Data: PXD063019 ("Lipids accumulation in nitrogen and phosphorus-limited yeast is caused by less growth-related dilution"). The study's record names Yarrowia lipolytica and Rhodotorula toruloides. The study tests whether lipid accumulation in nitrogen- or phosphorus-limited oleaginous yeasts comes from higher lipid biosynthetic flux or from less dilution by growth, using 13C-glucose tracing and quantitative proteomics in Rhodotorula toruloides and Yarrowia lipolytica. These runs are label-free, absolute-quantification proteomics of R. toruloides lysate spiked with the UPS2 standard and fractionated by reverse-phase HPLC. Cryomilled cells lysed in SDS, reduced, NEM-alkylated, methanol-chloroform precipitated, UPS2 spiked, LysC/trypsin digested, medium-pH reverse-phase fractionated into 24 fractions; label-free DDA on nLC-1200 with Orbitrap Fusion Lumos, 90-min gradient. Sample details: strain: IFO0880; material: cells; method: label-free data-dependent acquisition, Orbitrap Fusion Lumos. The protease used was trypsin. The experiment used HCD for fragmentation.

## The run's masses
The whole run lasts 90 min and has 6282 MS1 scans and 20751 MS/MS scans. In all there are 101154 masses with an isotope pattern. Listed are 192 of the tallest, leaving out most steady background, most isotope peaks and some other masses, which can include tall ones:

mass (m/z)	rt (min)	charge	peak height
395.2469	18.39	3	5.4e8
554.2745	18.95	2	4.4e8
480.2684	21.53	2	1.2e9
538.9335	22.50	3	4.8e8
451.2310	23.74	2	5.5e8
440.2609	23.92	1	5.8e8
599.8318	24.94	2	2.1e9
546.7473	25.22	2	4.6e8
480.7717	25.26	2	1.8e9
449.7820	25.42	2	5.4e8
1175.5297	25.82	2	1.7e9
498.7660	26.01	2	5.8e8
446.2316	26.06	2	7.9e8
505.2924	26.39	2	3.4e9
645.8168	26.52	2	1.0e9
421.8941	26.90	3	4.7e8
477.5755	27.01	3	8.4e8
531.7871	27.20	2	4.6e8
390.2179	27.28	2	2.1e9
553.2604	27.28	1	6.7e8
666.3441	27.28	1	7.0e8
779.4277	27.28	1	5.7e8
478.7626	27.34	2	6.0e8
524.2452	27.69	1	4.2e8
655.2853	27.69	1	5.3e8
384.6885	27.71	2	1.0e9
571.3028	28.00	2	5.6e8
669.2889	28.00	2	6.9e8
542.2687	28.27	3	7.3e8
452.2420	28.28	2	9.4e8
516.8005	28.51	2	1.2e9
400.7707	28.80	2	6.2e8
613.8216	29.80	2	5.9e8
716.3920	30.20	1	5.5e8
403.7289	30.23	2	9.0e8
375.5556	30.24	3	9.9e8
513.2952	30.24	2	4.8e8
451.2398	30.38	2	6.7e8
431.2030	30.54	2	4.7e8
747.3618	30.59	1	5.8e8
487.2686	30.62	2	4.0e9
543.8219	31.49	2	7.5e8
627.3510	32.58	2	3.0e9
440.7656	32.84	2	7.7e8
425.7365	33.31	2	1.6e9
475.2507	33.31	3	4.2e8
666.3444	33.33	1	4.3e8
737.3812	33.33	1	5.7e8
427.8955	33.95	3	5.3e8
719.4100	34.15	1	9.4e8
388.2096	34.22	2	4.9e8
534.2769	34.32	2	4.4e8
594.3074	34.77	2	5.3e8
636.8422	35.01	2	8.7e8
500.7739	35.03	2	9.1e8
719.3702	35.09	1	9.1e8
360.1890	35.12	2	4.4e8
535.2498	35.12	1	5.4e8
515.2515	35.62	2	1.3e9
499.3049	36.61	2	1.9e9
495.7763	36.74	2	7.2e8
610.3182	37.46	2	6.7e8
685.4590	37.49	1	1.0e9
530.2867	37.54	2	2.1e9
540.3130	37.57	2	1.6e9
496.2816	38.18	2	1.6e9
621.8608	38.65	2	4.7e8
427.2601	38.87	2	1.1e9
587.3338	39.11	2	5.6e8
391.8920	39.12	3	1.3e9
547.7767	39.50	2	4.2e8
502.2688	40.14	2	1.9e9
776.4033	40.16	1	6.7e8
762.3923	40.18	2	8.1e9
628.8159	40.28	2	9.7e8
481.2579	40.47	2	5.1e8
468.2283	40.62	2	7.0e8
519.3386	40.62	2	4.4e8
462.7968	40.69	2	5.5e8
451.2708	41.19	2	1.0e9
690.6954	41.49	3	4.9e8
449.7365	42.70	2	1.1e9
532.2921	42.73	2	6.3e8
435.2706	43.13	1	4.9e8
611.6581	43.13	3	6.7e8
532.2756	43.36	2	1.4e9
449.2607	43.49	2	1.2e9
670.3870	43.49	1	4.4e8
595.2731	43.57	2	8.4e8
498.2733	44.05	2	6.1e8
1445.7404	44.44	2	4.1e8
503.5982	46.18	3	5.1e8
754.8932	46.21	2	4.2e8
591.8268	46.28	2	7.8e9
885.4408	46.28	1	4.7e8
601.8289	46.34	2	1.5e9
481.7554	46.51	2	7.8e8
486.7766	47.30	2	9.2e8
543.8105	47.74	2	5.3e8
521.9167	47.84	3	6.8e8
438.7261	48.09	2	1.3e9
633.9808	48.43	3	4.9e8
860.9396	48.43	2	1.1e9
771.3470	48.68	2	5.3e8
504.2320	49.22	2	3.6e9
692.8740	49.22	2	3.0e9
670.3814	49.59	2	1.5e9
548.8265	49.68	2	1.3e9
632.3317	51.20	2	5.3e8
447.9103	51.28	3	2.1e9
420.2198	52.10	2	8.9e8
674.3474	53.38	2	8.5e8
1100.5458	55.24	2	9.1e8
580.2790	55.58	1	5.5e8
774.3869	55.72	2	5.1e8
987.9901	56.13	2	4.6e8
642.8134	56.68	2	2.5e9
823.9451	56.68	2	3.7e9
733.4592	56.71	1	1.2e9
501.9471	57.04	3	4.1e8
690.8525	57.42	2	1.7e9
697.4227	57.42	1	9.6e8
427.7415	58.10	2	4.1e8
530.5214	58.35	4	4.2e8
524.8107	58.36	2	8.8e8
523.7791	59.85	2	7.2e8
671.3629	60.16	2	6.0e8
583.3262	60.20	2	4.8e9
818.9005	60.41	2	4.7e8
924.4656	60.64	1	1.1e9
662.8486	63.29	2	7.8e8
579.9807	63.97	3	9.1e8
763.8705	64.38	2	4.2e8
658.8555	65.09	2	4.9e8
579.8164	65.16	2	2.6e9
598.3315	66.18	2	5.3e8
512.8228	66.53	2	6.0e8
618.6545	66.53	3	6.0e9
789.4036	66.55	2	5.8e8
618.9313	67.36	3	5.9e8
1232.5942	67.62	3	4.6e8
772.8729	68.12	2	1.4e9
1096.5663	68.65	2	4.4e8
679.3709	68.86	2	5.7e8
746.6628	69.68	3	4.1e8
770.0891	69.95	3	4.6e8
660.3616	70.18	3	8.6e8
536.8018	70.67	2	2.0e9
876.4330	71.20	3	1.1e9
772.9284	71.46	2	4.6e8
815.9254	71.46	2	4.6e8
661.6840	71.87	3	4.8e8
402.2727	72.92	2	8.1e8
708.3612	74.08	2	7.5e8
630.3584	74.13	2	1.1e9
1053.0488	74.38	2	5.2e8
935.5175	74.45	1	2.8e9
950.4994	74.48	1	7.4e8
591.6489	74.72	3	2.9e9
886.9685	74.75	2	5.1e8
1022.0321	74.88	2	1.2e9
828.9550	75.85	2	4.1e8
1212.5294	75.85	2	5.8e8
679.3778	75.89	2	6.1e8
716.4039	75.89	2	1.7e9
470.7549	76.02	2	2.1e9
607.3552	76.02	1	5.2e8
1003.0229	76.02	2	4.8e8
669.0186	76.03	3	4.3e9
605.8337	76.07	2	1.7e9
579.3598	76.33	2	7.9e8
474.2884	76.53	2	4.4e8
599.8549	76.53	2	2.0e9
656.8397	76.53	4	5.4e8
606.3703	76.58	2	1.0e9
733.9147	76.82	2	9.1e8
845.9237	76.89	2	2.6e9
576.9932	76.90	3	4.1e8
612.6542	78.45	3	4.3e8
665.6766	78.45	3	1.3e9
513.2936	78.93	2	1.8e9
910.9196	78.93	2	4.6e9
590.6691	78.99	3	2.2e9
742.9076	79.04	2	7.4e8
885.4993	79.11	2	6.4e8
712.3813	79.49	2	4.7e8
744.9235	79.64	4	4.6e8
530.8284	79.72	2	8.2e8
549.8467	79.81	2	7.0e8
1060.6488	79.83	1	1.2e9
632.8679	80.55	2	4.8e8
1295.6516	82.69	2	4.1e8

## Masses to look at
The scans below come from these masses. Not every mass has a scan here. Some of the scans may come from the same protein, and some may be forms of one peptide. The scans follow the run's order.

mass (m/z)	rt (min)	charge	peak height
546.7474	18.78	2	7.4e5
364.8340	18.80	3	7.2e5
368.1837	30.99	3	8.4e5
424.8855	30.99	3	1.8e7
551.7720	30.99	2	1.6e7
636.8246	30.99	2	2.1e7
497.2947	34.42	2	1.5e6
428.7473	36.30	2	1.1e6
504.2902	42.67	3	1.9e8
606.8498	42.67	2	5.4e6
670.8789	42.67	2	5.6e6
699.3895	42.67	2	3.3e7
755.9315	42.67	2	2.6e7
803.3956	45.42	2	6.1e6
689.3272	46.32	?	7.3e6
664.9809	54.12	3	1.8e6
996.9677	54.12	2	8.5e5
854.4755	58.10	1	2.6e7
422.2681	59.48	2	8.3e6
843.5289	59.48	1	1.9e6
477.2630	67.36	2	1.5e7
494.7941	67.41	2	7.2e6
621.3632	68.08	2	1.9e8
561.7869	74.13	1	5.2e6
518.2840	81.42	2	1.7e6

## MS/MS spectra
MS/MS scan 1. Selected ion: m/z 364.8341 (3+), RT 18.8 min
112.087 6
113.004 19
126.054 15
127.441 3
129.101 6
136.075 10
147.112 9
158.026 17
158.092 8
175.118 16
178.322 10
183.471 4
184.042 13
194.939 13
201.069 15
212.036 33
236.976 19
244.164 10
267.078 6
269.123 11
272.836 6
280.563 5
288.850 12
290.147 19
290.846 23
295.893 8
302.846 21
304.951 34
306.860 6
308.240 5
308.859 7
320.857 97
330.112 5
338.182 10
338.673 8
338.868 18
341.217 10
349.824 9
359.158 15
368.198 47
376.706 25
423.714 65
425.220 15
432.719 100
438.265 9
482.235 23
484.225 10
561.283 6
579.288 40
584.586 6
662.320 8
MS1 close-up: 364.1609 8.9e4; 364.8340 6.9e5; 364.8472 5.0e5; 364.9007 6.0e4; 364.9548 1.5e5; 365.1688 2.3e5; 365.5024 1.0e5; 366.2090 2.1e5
Labelled peaks:
immonium R-NH3: 112.09
immonium Y: 136.08
y1-NH3: 158.09
y1: 175.12
a1: 201.07
y5(2+): 290.15
a2: 330.11
y2: 338.18
prec-NH3(3+): 359.16
y6(2+): 368.20
y7-H2O(2+): 423.71
y7(2+): 432.72
y4: 482.24
y5: 579.29
Candidates, best first:
#1 C[+125.0477]ERPGSYR (confidence 0.99)

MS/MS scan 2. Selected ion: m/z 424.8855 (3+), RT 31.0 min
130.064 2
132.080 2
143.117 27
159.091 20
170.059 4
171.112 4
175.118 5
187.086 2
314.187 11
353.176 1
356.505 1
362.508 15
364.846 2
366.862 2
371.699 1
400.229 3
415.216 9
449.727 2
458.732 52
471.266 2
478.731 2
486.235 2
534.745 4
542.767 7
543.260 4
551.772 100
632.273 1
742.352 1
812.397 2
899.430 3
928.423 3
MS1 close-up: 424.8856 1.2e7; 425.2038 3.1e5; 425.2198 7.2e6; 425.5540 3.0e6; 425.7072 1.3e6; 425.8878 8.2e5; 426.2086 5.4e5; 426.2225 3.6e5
Labelled peaks:
a2: 143.12
immonium W: 159.09
b2: 171.11
y1: 175.12
y5(2+): 314.19
y6(2+): 371.70
y3: 400.23
y7(2+): 415.22
y8-H2O(2+): 449.73
y8(2+): 458.73
y4: 471.27
y9-H2O(2+): 542.77
y9-NH3(2+): 543.26
y9(2+): 551.77
y7-NH3: 812.40
y8-NH3: 899.43
Candidates, best first:
#1 GLWSSDRAPQR (confidence 0.99)

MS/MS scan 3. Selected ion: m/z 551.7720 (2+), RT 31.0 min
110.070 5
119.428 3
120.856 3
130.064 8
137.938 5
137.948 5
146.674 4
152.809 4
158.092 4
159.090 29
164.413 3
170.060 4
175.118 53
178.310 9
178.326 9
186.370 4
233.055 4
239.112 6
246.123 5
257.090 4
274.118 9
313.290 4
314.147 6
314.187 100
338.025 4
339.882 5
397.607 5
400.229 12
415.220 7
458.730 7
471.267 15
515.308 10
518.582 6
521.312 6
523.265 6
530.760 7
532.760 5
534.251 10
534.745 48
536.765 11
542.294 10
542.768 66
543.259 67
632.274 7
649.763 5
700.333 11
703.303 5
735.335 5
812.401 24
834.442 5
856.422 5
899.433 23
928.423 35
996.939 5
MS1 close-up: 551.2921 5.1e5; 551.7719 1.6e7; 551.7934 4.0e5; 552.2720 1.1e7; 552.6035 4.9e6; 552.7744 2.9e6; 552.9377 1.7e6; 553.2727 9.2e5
Compared with scan 2, the neutral mass is about 170.11 Da lighter. The two peak together, so the shorter may have broken off the longer in the ion source. Shared peaks include that scan's y1, y3, y4, y5(2+), y7(2+) and y8(2+).
Labelled peaks:
y1-NH3: 158.09
immonium W: 159.09
y1: 175.12
a2: 246.12
b2: 274.12
y5(2+): 314.19
y3: 400.23
y7(2+): 415.22
y8(2+): 458.73
y4: 471.27
prec-H2O(2+): 542.77
prec-NH3(2+): 543.26
b5: 632.27
b6: 703.30
y7-NH3: 812.40
y8-NH3: 899.43
b8: 928.42
Candidates, best first:
#1 WSSDRAPQR (confidence 0.99)

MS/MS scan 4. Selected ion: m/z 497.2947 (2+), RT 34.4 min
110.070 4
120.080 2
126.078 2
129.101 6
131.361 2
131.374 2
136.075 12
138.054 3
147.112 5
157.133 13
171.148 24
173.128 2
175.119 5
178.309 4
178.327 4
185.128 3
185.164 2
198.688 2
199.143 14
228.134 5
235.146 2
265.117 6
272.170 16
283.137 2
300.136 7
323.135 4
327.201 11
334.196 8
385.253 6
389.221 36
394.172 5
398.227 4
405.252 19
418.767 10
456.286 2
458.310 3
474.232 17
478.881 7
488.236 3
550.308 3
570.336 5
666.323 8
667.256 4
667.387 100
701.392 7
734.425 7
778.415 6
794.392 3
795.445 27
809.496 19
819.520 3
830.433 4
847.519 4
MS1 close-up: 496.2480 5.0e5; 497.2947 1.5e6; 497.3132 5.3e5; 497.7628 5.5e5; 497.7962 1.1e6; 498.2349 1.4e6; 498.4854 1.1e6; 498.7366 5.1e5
Labelled peaks:
internal-AL-CO: 157.13
a2: 171.15
y1: 175.12
internal-AL: 185.13
b2: 199.14
internal-VQ: 228.13
y2: 272.17
internal-PNA: 283.14
b3: 327.20
y6(2+): 334.20
y3: 385.25
y7(2+): 398.23
y4: 456.29
y5: 570.34
y6: 667.39
y7-NH3: 778.42
y7: 795.45
Candidates, best first:
#1 VVQPNALPR (confidence 0.99)

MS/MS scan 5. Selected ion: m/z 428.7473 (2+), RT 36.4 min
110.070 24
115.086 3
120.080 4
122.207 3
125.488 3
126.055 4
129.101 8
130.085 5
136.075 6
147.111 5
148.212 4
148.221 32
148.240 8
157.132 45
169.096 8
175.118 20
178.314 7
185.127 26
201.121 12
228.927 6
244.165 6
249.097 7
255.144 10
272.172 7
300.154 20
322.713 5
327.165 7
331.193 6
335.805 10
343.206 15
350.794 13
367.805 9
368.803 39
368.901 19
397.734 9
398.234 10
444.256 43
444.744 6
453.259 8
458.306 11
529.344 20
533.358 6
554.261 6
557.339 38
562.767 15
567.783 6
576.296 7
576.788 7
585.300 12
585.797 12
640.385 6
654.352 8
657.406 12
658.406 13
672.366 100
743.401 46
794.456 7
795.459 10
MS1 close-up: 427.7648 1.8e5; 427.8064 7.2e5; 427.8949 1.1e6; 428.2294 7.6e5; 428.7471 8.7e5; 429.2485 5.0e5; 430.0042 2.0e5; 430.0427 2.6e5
Labelled peaks:
a2: 157.13
internal-AP: 169.10
y1: 175.12
b2: 185.13
y2-NH3: 255.14
y2: 272.17
b3: 300.15
y3: 343.21
y4: 444.26
y5: 557.34
y6-H2O: 654.35
y6: 672.37
y7: 743.40
Candidates, best first:
#1 LADLTAPR (confidence 0.99)

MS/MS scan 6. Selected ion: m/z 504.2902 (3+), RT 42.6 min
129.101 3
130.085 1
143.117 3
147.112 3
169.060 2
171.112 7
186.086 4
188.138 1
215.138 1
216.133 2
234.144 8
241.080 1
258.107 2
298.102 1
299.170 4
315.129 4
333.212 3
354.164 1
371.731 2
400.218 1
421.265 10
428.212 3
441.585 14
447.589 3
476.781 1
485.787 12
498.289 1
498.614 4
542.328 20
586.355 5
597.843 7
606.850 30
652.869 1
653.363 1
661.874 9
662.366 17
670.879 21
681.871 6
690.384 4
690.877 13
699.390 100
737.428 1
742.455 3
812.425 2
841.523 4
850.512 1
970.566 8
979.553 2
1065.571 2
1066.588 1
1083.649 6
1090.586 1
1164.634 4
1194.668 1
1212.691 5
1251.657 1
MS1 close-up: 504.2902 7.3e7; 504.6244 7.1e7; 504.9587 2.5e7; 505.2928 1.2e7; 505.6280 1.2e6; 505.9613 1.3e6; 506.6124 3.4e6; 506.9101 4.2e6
Labelled peaks:
y1-H2O: 129.10
y1-NH3: 130.09
a2: 143.12
y1: 147.11
b2: 171.11
internal-GQ: 186.09
y2-H2O: 216.13
y2: 234.14
internal-QE: 258.11
b3: 299.17
internal-GQE: 315.13
y3: 333.21
y7(2+): 371.73
a4: 400.22
y8(2+): 421.27
b4: 428.21
y12(3+): 447.59
y9-H2O(2+): 476.78
y9(2+): 485.79
prec-H2O(3+): 498.29
prec-NH3(3+): 498.61
y10(2+): 542.33
y6: 586.36
y11-H2O(2+): 597.84
y11(2+): 606.85
y12-H2O(2+): 661.87
y12-NH3(2+): 662.37
y12(2+): 670.88
y13-H2O(2+): 690.38
y13-NH3(2+): 690.88
y13(2+): 699.39
y7: 742.46
y8: 841.52
y9: 970.57
y10: 1083.65
y11: 1212.69
Candidates, best first:
#1 LGQEIEVRPGVVSK (confidence 0.99)

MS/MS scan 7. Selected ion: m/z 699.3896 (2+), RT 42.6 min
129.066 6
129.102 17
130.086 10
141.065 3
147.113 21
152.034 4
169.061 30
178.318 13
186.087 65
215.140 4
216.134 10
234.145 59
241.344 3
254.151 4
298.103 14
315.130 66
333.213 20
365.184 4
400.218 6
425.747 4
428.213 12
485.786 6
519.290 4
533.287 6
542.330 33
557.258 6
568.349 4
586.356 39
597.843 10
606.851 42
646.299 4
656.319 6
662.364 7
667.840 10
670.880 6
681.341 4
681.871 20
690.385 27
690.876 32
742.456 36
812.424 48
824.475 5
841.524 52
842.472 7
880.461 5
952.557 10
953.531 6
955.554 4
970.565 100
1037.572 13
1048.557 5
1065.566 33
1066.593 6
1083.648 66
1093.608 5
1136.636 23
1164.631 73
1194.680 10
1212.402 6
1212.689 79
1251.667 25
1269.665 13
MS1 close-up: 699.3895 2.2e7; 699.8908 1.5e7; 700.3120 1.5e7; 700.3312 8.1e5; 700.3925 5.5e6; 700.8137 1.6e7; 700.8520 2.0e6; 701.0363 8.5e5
Relative to scan 6, this peptide measures about 113.08 Da lighter. The two peak together, so the shorter may have broken off the longer in the ion source. Shared peaks include that scan's y8, y9, y9(2+), y10, y10(2+), y11, y11(2+) and y12(2+). Moved by the same mass: scan 6's b3 to 186.09 (b2 here), b4 to 315.13 (b3 here).
Labelled peaks:
y1-H2O: 129.10
y1-NH3: 130.09
y1: 147.11
b2-NH3: 169.06
b2: 186.09
y2-H2O: 216.13
y2: 234.15
internal-PGV: 254.15
b3-NH3: 298.10
b3: 315.13
y3: 333.21
a4: 400.22
b4: 428.21
y9(2+): 485.79
b10(2+): 533.29
y10(2+): 542.33
b5: 557.26
y6-H2O: 568.35
y6: 586.36
y11-H2O(2+): 597.84
y11(2+): 606.85
b6: 656.32
y12-NH3(2+): 662.36
y12(2+): 670.88
prec-H2O(2+): 690.39
prec-NH3(2+): 690.88
y7: 742.46
b7: 812.42
y8: 841.52
y9-H2O: 952.56
y9-NH3: 953.53
y9: 970.57
a10: 1037.57
b10: 1065.57
y10: 1083.65
a11: 1136.64
b11: 1164.63
y11-H2O: 1194.68
y11: 1212.69
b12: 1251.67
Candidates, best first:
#1 GQEIEVRPGVVSK (confidence 0.99)

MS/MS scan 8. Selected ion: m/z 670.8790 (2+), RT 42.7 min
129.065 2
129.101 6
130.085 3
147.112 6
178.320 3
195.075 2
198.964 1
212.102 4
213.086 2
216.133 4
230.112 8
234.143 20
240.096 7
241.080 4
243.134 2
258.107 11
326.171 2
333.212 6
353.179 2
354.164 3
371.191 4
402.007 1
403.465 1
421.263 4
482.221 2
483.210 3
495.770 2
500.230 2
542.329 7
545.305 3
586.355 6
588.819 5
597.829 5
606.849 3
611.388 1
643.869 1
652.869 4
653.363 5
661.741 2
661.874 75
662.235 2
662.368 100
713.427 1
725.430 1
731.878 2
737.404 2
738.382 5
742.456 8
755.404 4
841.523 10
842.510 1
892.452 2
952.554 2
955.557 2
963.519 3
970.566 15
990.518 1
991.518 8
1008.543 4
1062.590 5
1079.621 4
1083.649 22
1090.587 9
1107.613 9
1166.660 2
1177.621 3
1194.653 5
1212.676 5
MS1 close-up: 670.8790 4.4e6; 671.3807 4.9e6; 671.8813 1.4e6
Against scan 7, this peptide measures about 57.02 Da lighter. The two peak together, so the shorter may have broken off the longer in the ion source. Shared peaks include that scan's y6, y7, y8, y9, y10, y10(2+), y11 and y11(2+). Moved by the same mass: scan 7's b3 to 258.11 (b2 here), b4 to 371.19 (b3 here), b5 to 500.23 (b4 here), b7 to 755.40 (b6 here), b10 to 1008.54 (b9 here).
Labelled peaks:
y1-H2O: 129.10
y1-NH3: 130.09
y1: 147.11
y2-H2O: 216.13
a2: 230.11
y2: 234.14
b2-H2O: 240.10
b2-NH3: 241.08
internal-EI: 243.13
b2: 258.11
y3: 333.21
b3-H2O: 353.18
b3-NH3: 354.16
b3: 371.19
y8(2+): 421.26
b4-H2O: 482.22
b4-NH3: 483.21
b9-H2O(2+): 495.77
b4: 500.23
y10(2+): 542.33
b10-H2O(2+): 545.31
y6: 586.36
b11-H2O(2+): 588.82
b11(2+): 597.83
y11(2+): 606.85
prec-H2O(2+): 661.87
prec-NH3(2+): 662.37
y7-NH3: 725.43
b6-NH3: 738.38
y7: 742.46
b6: 755.40
y8: 841.52
b8-NH3: 892.45
y9-H2O: 952.55
y9: 970.57
b9-NH3: 991.52
b9: 1008.54
a10: 1079.62
y10: 1083.65
b10-NH3: 1090.59
b10: 1107.61
b11-NH3: 1177.62
b11: 1194.65
y11: 1212.68
Candidates, best first:
#1 QEIEVRPGVVSK (confidence 0.99)

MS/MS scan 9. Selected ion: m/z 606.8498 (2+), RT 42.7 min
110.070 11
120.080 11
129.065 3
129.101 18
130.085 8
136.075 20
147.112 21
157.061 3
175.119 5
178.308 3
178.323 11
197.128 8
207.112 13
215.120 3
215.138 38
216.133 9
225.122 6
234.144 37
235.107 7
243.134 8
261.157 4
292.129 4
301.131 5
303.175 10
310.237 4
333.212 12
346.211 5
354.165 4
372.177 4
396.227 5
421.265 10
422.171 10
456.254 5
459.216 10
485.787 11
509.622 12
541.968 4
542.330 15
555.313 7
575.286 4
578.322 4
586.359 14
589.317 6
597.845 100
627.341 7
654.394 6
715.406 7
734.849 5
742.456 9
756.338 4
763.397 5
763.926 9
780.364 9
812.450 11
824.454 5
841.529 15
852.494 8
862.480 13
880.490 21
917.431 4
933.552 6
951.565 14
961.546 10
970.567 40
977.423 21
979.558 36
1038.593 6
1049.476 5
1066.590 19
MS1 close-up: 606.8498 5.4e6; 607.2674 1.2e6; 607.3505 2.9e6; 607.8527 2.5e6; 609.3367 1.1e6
Compared with scan 8, the neutral mass is about 128.06 Da lighter. The two peak together, so the shorter may have broken off the longer in the ion source. The peaks in common include that scan's y2, y3, y6, y7, y8, y8(2+), y9 and y10(2+). Shifted by that mass: scan 8's b3 to 243.13 (b2 here), b4 to 372.18 (b3 here), b6 to 627.34 (b5 here), b9 to 880.49 (b8 here), b10 to 979.56 (b9 here).
Labelled peaks:
y1-H2O: 129.10
y1-NH3: 130.09
y1: 147.11
a2: 215.14
y2-H2O: 216.13
b2-H2O: 225.12
y2: 234.14
b2: 243.13
y3: 333.21
b3-H2O: 354.17
b3: 372.18
y8(2+): 421.27
y9(2+): 485.79
y10(2+): 542.33
y6: 586.36
prec-H2O(2+): 597.85
b5: 627.34
y7: 742.46
y8: 841.53
a8: 852.49
b8-H2O: 862.48
b8: 880.49
a9: 951.57
b9-H2O: 961.55
y9: 970.57
b9: 979.56
a10: 1038.59
b10: 1066.59
Candidates, best first:
#1 EIEVRPGVVSK (confidence 0.99)

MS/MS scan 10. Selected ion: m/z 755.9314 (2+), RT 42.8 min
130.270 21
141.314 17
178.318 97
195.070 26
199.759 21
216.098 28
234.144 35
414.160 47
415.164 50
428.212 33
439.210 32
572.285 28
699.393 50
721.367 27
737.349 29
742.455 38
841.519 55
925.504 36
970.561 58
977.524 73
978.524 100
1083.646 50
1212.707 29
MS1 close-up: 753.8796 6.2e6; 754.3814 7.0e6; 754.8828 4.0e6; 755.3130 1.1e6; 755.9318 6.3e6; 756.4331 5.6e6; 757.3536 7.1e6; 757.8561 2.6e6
The same neutral mass as scan 6, in a different charge state and at about the same time. Recurring here: scan 6's b4, y2, y7, y8, y9, y10 and y13(2+).
Labelled peaks:
y2: 234.14
b4: 428.21
y13(2+): 699.39
y7: 742.46
y8: 841.52
b8: 925.50
y9: 970.56
y10: 1083.65
Candidates, best first:
#1 LGQEIEVRPGVVSK (confidence 0.99)

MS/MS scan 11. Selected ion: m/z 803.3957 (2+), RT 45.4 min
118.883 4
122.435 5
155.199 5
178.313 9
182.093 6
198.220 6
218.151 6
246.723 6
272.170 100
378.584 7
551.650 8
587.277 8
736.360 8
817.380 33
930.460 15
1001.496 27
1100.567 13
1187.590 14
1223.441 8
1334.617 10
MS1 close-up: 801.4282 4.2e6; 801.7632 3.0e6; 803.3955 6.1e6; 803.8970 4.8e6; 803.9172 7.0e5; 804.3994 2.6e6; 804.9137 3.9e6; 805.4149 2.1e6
Labelled peaks:
y2: 272.17
b6-H2O: 587.28
y9: 817.38
y10: 930.46
y11: 1001.50
y12: 1100.57
y13: 1187.59
b15: 1334.62
Candidates, best first:
#1 APSYSVAIGASSAGDPR (confidence 0.90)

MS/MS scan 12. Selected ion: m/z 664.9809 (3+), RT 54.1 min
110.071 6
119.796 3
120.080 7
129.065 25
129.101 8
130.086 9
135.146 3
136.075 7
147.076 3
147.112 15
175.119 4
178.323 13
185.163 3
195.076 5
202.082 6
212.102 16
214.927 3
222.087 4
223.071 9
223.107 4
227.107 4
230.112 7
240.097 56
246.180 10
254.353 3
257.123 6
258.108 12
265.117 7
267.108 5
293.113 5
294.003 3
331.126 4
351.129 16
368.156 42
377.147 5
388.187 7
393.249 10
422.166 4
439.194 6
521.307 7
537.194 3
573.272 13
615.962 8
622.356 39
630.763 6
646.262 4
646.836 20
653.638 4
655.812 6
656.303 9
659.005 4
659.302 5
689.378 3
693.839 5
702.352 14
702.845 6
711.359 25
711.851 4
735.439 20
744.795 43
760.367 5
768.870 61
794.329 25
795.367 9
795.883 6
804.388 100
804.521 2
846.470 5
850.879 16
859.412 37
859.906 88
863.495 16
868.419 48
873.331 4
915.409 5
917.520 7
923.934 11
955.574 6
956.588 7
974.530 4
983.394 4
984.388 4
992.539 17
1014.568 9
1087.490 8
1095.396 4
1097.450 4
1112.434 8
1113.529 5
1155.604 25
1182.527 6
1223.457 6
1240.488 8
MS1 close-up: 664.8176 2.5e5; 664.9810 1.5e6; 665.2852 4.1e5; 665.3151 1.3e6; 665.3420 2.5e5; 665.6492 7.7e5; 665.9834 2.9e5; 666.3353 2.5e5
Labelled peaks:
immonium H: 110.07
immonium F: 120.08
y1-H2O: 129.10
y1-NH3: 130.09
immonium Y: 136.08
y1: 147.11
a2: 230.11
b2-H2O: 240.10
y2: 246.18
internal-QQ: 257.12
b2: 258.11
internal-YQ[+0.9840]-CO: 265.12
internal-EH: 267.11
internal-YQ[+0.9840]: 293.11
b3-H2O: 368.16
y3: 393.25
b4-H2O: 439.19
y4: 521.31
y5: 622.36
y10(2+): 646.84
prec-NH3(3+): 659.30
y11-H2O(2+): 702.35
y11-NH3(2+): 702.85
y11(2+): 711.36
y6: 735.44
y12(2+): 768.87
y13(2+): 804.39
y7-NH3: 846.47
y14-H2O(2+): 859.41
y14-NH3(2+): 859.91
y7: 863.50
y14(2+): 868.42
b15-NH3(2+): 915.41
y8-H2O: 974.53
y8: 992.54
b9-H2O: 1112.43
y9: 1155.60
b10-H2O: 1240.49
Candidates, best first:
#1 EQQADEHYQ[+0.9840]QITQFVK (confidence 0.99)

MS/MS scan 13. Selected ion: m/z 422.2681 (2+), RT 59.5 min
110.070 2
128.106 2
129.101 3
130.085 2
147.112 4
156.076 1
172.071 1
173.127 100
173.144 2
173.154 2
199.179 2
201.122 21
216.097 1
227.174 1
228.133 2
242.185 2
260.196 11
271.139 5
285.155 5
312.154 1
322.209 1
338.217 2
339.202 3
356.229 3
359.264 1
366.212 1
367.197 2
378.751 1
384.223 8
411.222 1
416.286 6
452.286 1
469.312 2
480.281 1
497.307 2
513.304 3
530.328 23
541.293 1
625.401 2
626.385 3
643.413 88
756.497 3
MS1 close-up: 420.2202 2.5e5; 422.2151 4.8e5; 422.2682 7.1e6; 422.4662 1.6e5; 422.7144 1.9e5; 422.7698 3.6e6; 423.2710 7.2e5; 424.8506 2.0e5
Labelled peaks:
y1-H2O: 129.10
y1-NH3: 130.09
y1: 147.11
internal-NG: 172.07
a2: 173.13
internal-LL-CO: 199.18
b2: 201.12
internal-LL: 227.17
internal-LN: 228.13
y2-H2O: 242.19
y2: 260.20
internal-NGV: 271.14
internal-LNG: 285.16
y6(2+): 322.21
y3: 359.26
y7(2+): 378.75
internal-LNGV: 384.22
b4-NH3: 411.22
y4: 416.29
y5-NH3: 513.30
y5: 530.33
y6-NH3: 626.39
y6: 643.41
y7: 756.50
Candidates, best first:
#1 SLLNGVLK (confidence 0.99)

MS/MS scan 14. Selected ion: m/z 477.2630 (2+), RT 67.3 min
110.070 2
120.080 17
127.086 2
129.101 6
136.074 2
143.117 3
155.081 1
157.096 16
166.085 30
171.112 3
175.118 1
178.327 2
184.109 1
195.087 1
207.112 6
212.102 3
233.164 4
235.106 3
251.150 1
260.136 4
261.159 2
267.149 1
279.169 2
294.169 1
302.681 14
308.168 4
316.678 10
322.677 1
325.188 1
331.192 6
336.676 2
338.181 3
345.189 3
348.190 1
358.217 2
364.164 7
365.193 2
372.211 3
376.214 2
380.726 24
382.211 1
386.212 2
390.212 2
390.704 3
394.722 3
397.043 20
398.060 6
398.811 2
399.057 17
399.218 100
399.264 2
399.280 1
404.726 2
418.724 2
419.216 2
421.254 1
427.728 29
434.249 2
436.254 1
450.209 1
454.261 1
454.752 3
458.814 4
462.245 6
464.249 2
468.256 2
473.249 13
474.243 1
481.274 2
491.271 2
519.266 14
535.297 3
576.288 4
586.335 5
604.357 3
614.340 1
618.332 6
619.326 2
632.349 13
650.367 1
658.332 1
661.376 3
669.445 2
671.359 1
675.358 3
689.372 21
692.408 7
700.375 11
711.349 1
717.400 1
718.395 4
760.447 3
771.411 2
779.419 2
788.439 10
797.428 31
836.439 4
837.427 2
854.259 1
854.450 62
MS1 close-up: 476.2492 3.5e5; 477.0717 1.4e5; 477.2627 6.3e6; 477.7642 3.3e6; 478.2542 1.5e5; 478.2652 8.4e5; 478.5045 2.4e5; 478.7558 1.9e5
Labelled peaks:
immonium H: 110.07
immonium F: 120.08
internal-GP-CO: 127.09
a2: 129.10
internal-GL-CO: 143.12
internal-GP: 155.08
b2: 157.10
y1: 166.09
internal-GL: 171.11
internal-PN-CO: 184.11
internal-HG: 195.09
internal-PN: 212.10
internal-LH: 251.15
y2-H2O: 261.16
y2: 279.17
internal-LHG: 308.17
internal-PNL: 325.19
b7(2+): 338.18
internal-NLH: 365.19
b8-NH3(2+): 386.21
y7-NH3(2+): 390.70
b8(2+): 394.72
y7(2+): 399.22
y8-NH3(2+): 419.22
internal-LHGL: 421.25
y8(2+): 427.73
internal-PNLH: 462.25
b5-NH3: 464.25
prec-H2O(2+): 468.26
y4: 473.25
b5: 481.27
internal-PNLHG: 519.27
y5: 586.34
b6: 618.33
internal-PNLHGL: 632.35
b7-NH3: 658.33
b7: 675.36
y6: 700.38
a8: 760.45
b8-NH3: 771.41
b8: 788.44
y7: 797.43
y8-NH3: 837.43
y8: 854.45
Candidates, best first:
#1 VGPNLHGLF (confidence 0.99)

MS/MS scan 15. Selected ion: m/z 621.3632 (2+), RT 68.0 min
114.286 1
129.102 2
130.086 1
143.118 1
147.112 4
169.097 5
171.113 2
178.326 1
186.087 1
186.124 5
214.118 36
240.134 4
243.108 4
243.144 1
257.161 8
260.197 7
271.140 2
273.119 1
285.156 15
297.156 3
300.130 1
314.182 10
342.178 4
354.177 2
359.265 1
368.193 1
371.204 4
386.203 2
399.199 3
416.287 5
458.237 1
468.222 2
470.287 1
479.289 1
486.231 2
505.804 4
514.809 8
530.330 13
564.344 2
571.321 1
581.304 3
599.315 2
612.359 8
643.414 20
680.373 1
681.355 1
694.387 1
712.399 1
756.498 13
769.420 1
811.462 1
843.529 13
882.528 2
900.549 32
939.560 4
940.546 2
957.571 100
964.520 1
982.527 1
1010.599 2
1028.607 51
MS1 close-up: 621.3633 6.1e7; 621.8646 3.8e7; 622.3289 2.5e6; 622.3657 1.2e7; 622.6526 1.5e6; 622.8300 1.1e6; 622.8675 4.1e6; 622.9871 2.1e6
Compared with scan 13, this peptide measures about 398.19 Da heavier. The peaks in common include scan 13's y1, y2, y3, y4, y5, y6 and y7. Moved by the same mass: that scan's b2 to 599.32 (b8 here).
Labelled peaks:
y1-H2O: 129.10
y1-NH3: 130.09
internal-VA-CO: 143.12
y1: 147.11
internal-VA: 171.11
internal-AGG: 186.09
a3: 186.12
b3: 214.12
a4: 257.16
y2: 260.20
internal-NGV: 271.14
internal-AGGS: 273.12
b4: 285.16
a5: 314.18
b5: 342.18
y3: 359.27
a6: 371.20
b6: 399.20
y4: 416.29
a7: 458.24
b7-H2O: 468.22
y10-H2O(2+): 470.29
y10(2+): 479.29
b7: 486.23
y11-H2O(2+): 505.80
y11(2+): 514.81
y5: 530.33
y12(2+): 564.34
a8: 571.32
b8-H2O: 581.30
b8: 599.32
prec-H2O(2+): 612.36
y6: 643.41
b9-H2O: 694.39
b9: 712.40
y7: 756.50
y8: 843.53
y9: 900.55
y10-H2O: 939.56
y10-NH3: 940.55
y10: 957.57
b12-H2O: 964.52
b12: 982.53
y11-H2O: 1010.60
y11: 1028.61
Candidates, best first:
#1 GGVAGGSLLNGVLK (confidence 0.99)

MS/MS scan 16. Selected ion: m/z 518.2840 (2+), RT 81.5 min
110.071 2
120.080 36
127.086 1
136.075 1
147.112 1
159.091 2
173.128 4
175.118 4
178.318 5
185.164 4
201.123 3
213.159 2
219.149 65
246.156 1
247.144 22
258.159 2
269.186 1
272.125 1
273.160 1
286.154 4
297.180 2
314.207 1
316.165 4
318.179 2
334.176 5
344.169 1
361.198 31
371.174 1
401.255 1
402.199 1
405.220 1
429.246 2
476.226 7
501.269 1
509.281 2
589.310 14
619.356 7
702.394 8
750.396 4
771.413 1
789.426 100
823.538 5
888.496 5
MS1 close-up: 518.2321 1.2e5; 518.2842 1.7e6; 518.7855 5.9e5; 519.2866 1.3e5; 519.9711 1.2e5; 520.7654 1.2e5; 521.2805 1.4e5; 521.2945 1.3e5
Labelled peaks:
immonium F: 120.08
immonium W: 159.09
internal-SL-CO: 173.13
y1: 175.12
internal-SL: 201.12
a2: 219.15
b2: 247.14
y4-H2O(2+): 286.15
internal-SLL: 314.21
b3-H2O: 316.17
b3: 334.18
y2-NH3: 344.17
y2: 361.20
b4-H2O: 429.25
y3: 476.23
prec-H2O(2+): 509.28
y4: 589.31
y5: 702.39
y6-H2O: 771.41
y6: 789.43
y7: 888.50
Candidates, best first:
#1 FVSLLDWR (confidence 0.99)

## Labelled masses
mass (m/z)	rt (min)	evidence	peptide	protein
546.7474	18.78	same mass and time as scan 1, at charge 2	C[+125.0477]ERPGSYR	Eukaryotic translation initiation factor 2 subunit gamma (A0A061B552)
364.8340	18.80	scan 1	C[+125.0477]ERPGSYR	Eukaryotic translation initiation factor 2 subunit gamma (A0A061B552)
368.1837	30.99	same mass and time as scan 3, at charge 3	WSSDRAPQR	BY PROTMAP: gi|472586165|gb|EMS23693.1| transcription factor (Snd1/p100) [Rhodosporidium toruloides NP11] gi|647397749|emb|CDR40985.1| RHTO0S05e10352g1_1 [Rhodosporidium toruloides] (A0A0K3CKV6)
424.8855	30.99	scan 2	GLWSSDRAPQR	BY PROTMAP: gi|472586165|gb|EMS23693.1| transcription factor (Snd1/p100) [Rhodosporidium toruloides NP11] gi|647397749|emb|CDR40985.1| RHTO0S05e10352g1_1 [Rhodosporidium toruloides] (A0A0K3CKV6)
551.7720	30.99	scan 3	WSSDRAPQR	BY PROTMAP: gi|472586165|gb|EMS23693.1| transcription factor (Snd1/p100) [Rhodosporidium toruloides NP11] gi|647397749|emb|CDR40985.1| RHTO0S05e10352g1_1 [Rhodosporidium toruloides] (A0A0K3CKV6)
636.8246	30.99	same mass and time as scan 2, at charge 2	GLWSSDRAPQR	BY PROTMAP: gi|472586165|gb|EMS23693.1| transcription factor (Snd1/p100) [Rhodosporidium toruloides NP11] gi|647397749|emb|CDR40985.1| RHTO0S05e10352g1_1 [Rhodosporidium toruloides] (A0A0K3CKV6)
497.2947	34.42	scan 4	VVQPNALPR	BY PROTMAP: gi|472586165|gb|EMS23693.1| transcription factor (Snd1/p100) [Rhodosporidium toruloides NP11] gi|647397749|emb|CDR40985.1| RHTO0S05e10352g1_1 [Rhodosporidium toruloides] (A0A0K3CKV6)
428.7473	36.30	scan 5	LADLTAPR	BY PROTMAP: gi|472586165|gb|EMS23693.1| transcription factor (Snd1/p100) [Rhodosporidium toruloides NP11] gi|647397749|emb|CDR40985.1| RHTO0S05e10352g1_1 [Rhodosporidium toruloides] (A0A0K3CKV6)
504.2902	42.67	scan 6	LGQEIEVRPGVVSK	Eukaryotic translation initiation factor 2 subunit gamma (A0A061B552)
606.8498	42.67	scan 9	EIEVRPGVVSK	Eukaryotic translation initiation factor 2 subunit gamma (A0A061B552)
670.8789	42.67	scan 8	QEIEVRPGVVSK	Eukaryotic translation initiation factor 2 subunit gamma (A0A061B552)
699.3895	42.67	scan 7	GQEIEVRPGVVSK	Eukaryotic translation initiation factor 2 subunit gamma (A0A061B552)
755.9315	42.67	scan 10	LGQEIEVRPGVVSK	Eukaryotic translation initiation factor 2 subunit gamma (A0A061B552)
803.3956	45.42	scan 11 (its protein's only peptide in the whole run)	APSYSVAIGASSAGDPR	BY PROTMAP: gi|342319964|gb|EGU11909.1| Sly41p [Rhodotorula glutinis ATCC 204091] (A0A0K3CIZ3) (rests on one peptide)
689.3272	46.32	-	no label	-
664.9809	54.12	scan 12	EQQADEHYQ[+0.9840]QITQFVK	Eukaryotic translation initiation factor 2 subunit gamma (A0A061B552)
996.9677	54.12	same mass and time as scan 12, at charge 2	EQQADEHYQ[+0.9840]QITQFVK	Eukaryotic translation initiation factor 2 subunit gamma (A0A061B552)
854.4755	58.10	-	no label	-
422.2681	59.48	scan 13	SLLNGVLK	Eukaryotic translation initiation factor 2 subunit gamma (A0A061B552)
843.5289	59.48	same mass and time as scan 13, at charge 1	SLLNGVLK	Eukaryotic translation initiation factor 2 subunit gamma (A0A061B552)
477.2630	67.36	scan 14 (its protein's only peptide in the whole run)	VGPNLHGLF	Cytochrome c-like domain-containing protein (A0A061AQ74) (rests on one peptide)
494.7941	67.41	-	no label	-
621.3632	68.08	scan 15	GGVAGGSLLNGVLK	Eukaryotic translation initiation factor 2 subunit gamma (A0A061B552)
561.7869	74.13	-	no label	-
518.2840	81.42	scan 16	FVSLLDWR	BY PROTMAP: gi|472586165|gb|EMS23693.1| transcription factor (Snd1/p100) [Rhodosporidium toruloides NP11] gi|647397749|emb|CDR40985.1| RHTO0S05e10352g1_1 [Rhodosporidium toruloides] (A0A0K3CKV6)

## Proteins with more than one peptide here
- Scans 1, 6, 7, 8, 9, 10, 12, 13 and 15: 8 peptides of Eukaryotic translation initiation factor 2 subunit gamma (FGENESH: predicted gene_11.65, A0A061B552). These scans cover residues 130-137, 231-246 and 310-337 of its 503 residues.
- Scans 2, 3, 4, 5 and 16: 5 peptides of BY PROTMAP: gi|472586165|gb|EMS23693.1| transcription factor (Snd1/p100) [Rhodosporidium toruloides NP11] gi|647397749|emb|CDR40985.1| RHTO0S05e10352g1_1 [Rhodosporidium toruloides] (FGENESH: predicted gene_12.290, A0A0K3CKV6). These scans cover residues 29-37, 43-50, 165-175 and 824-831 of its 935 residues.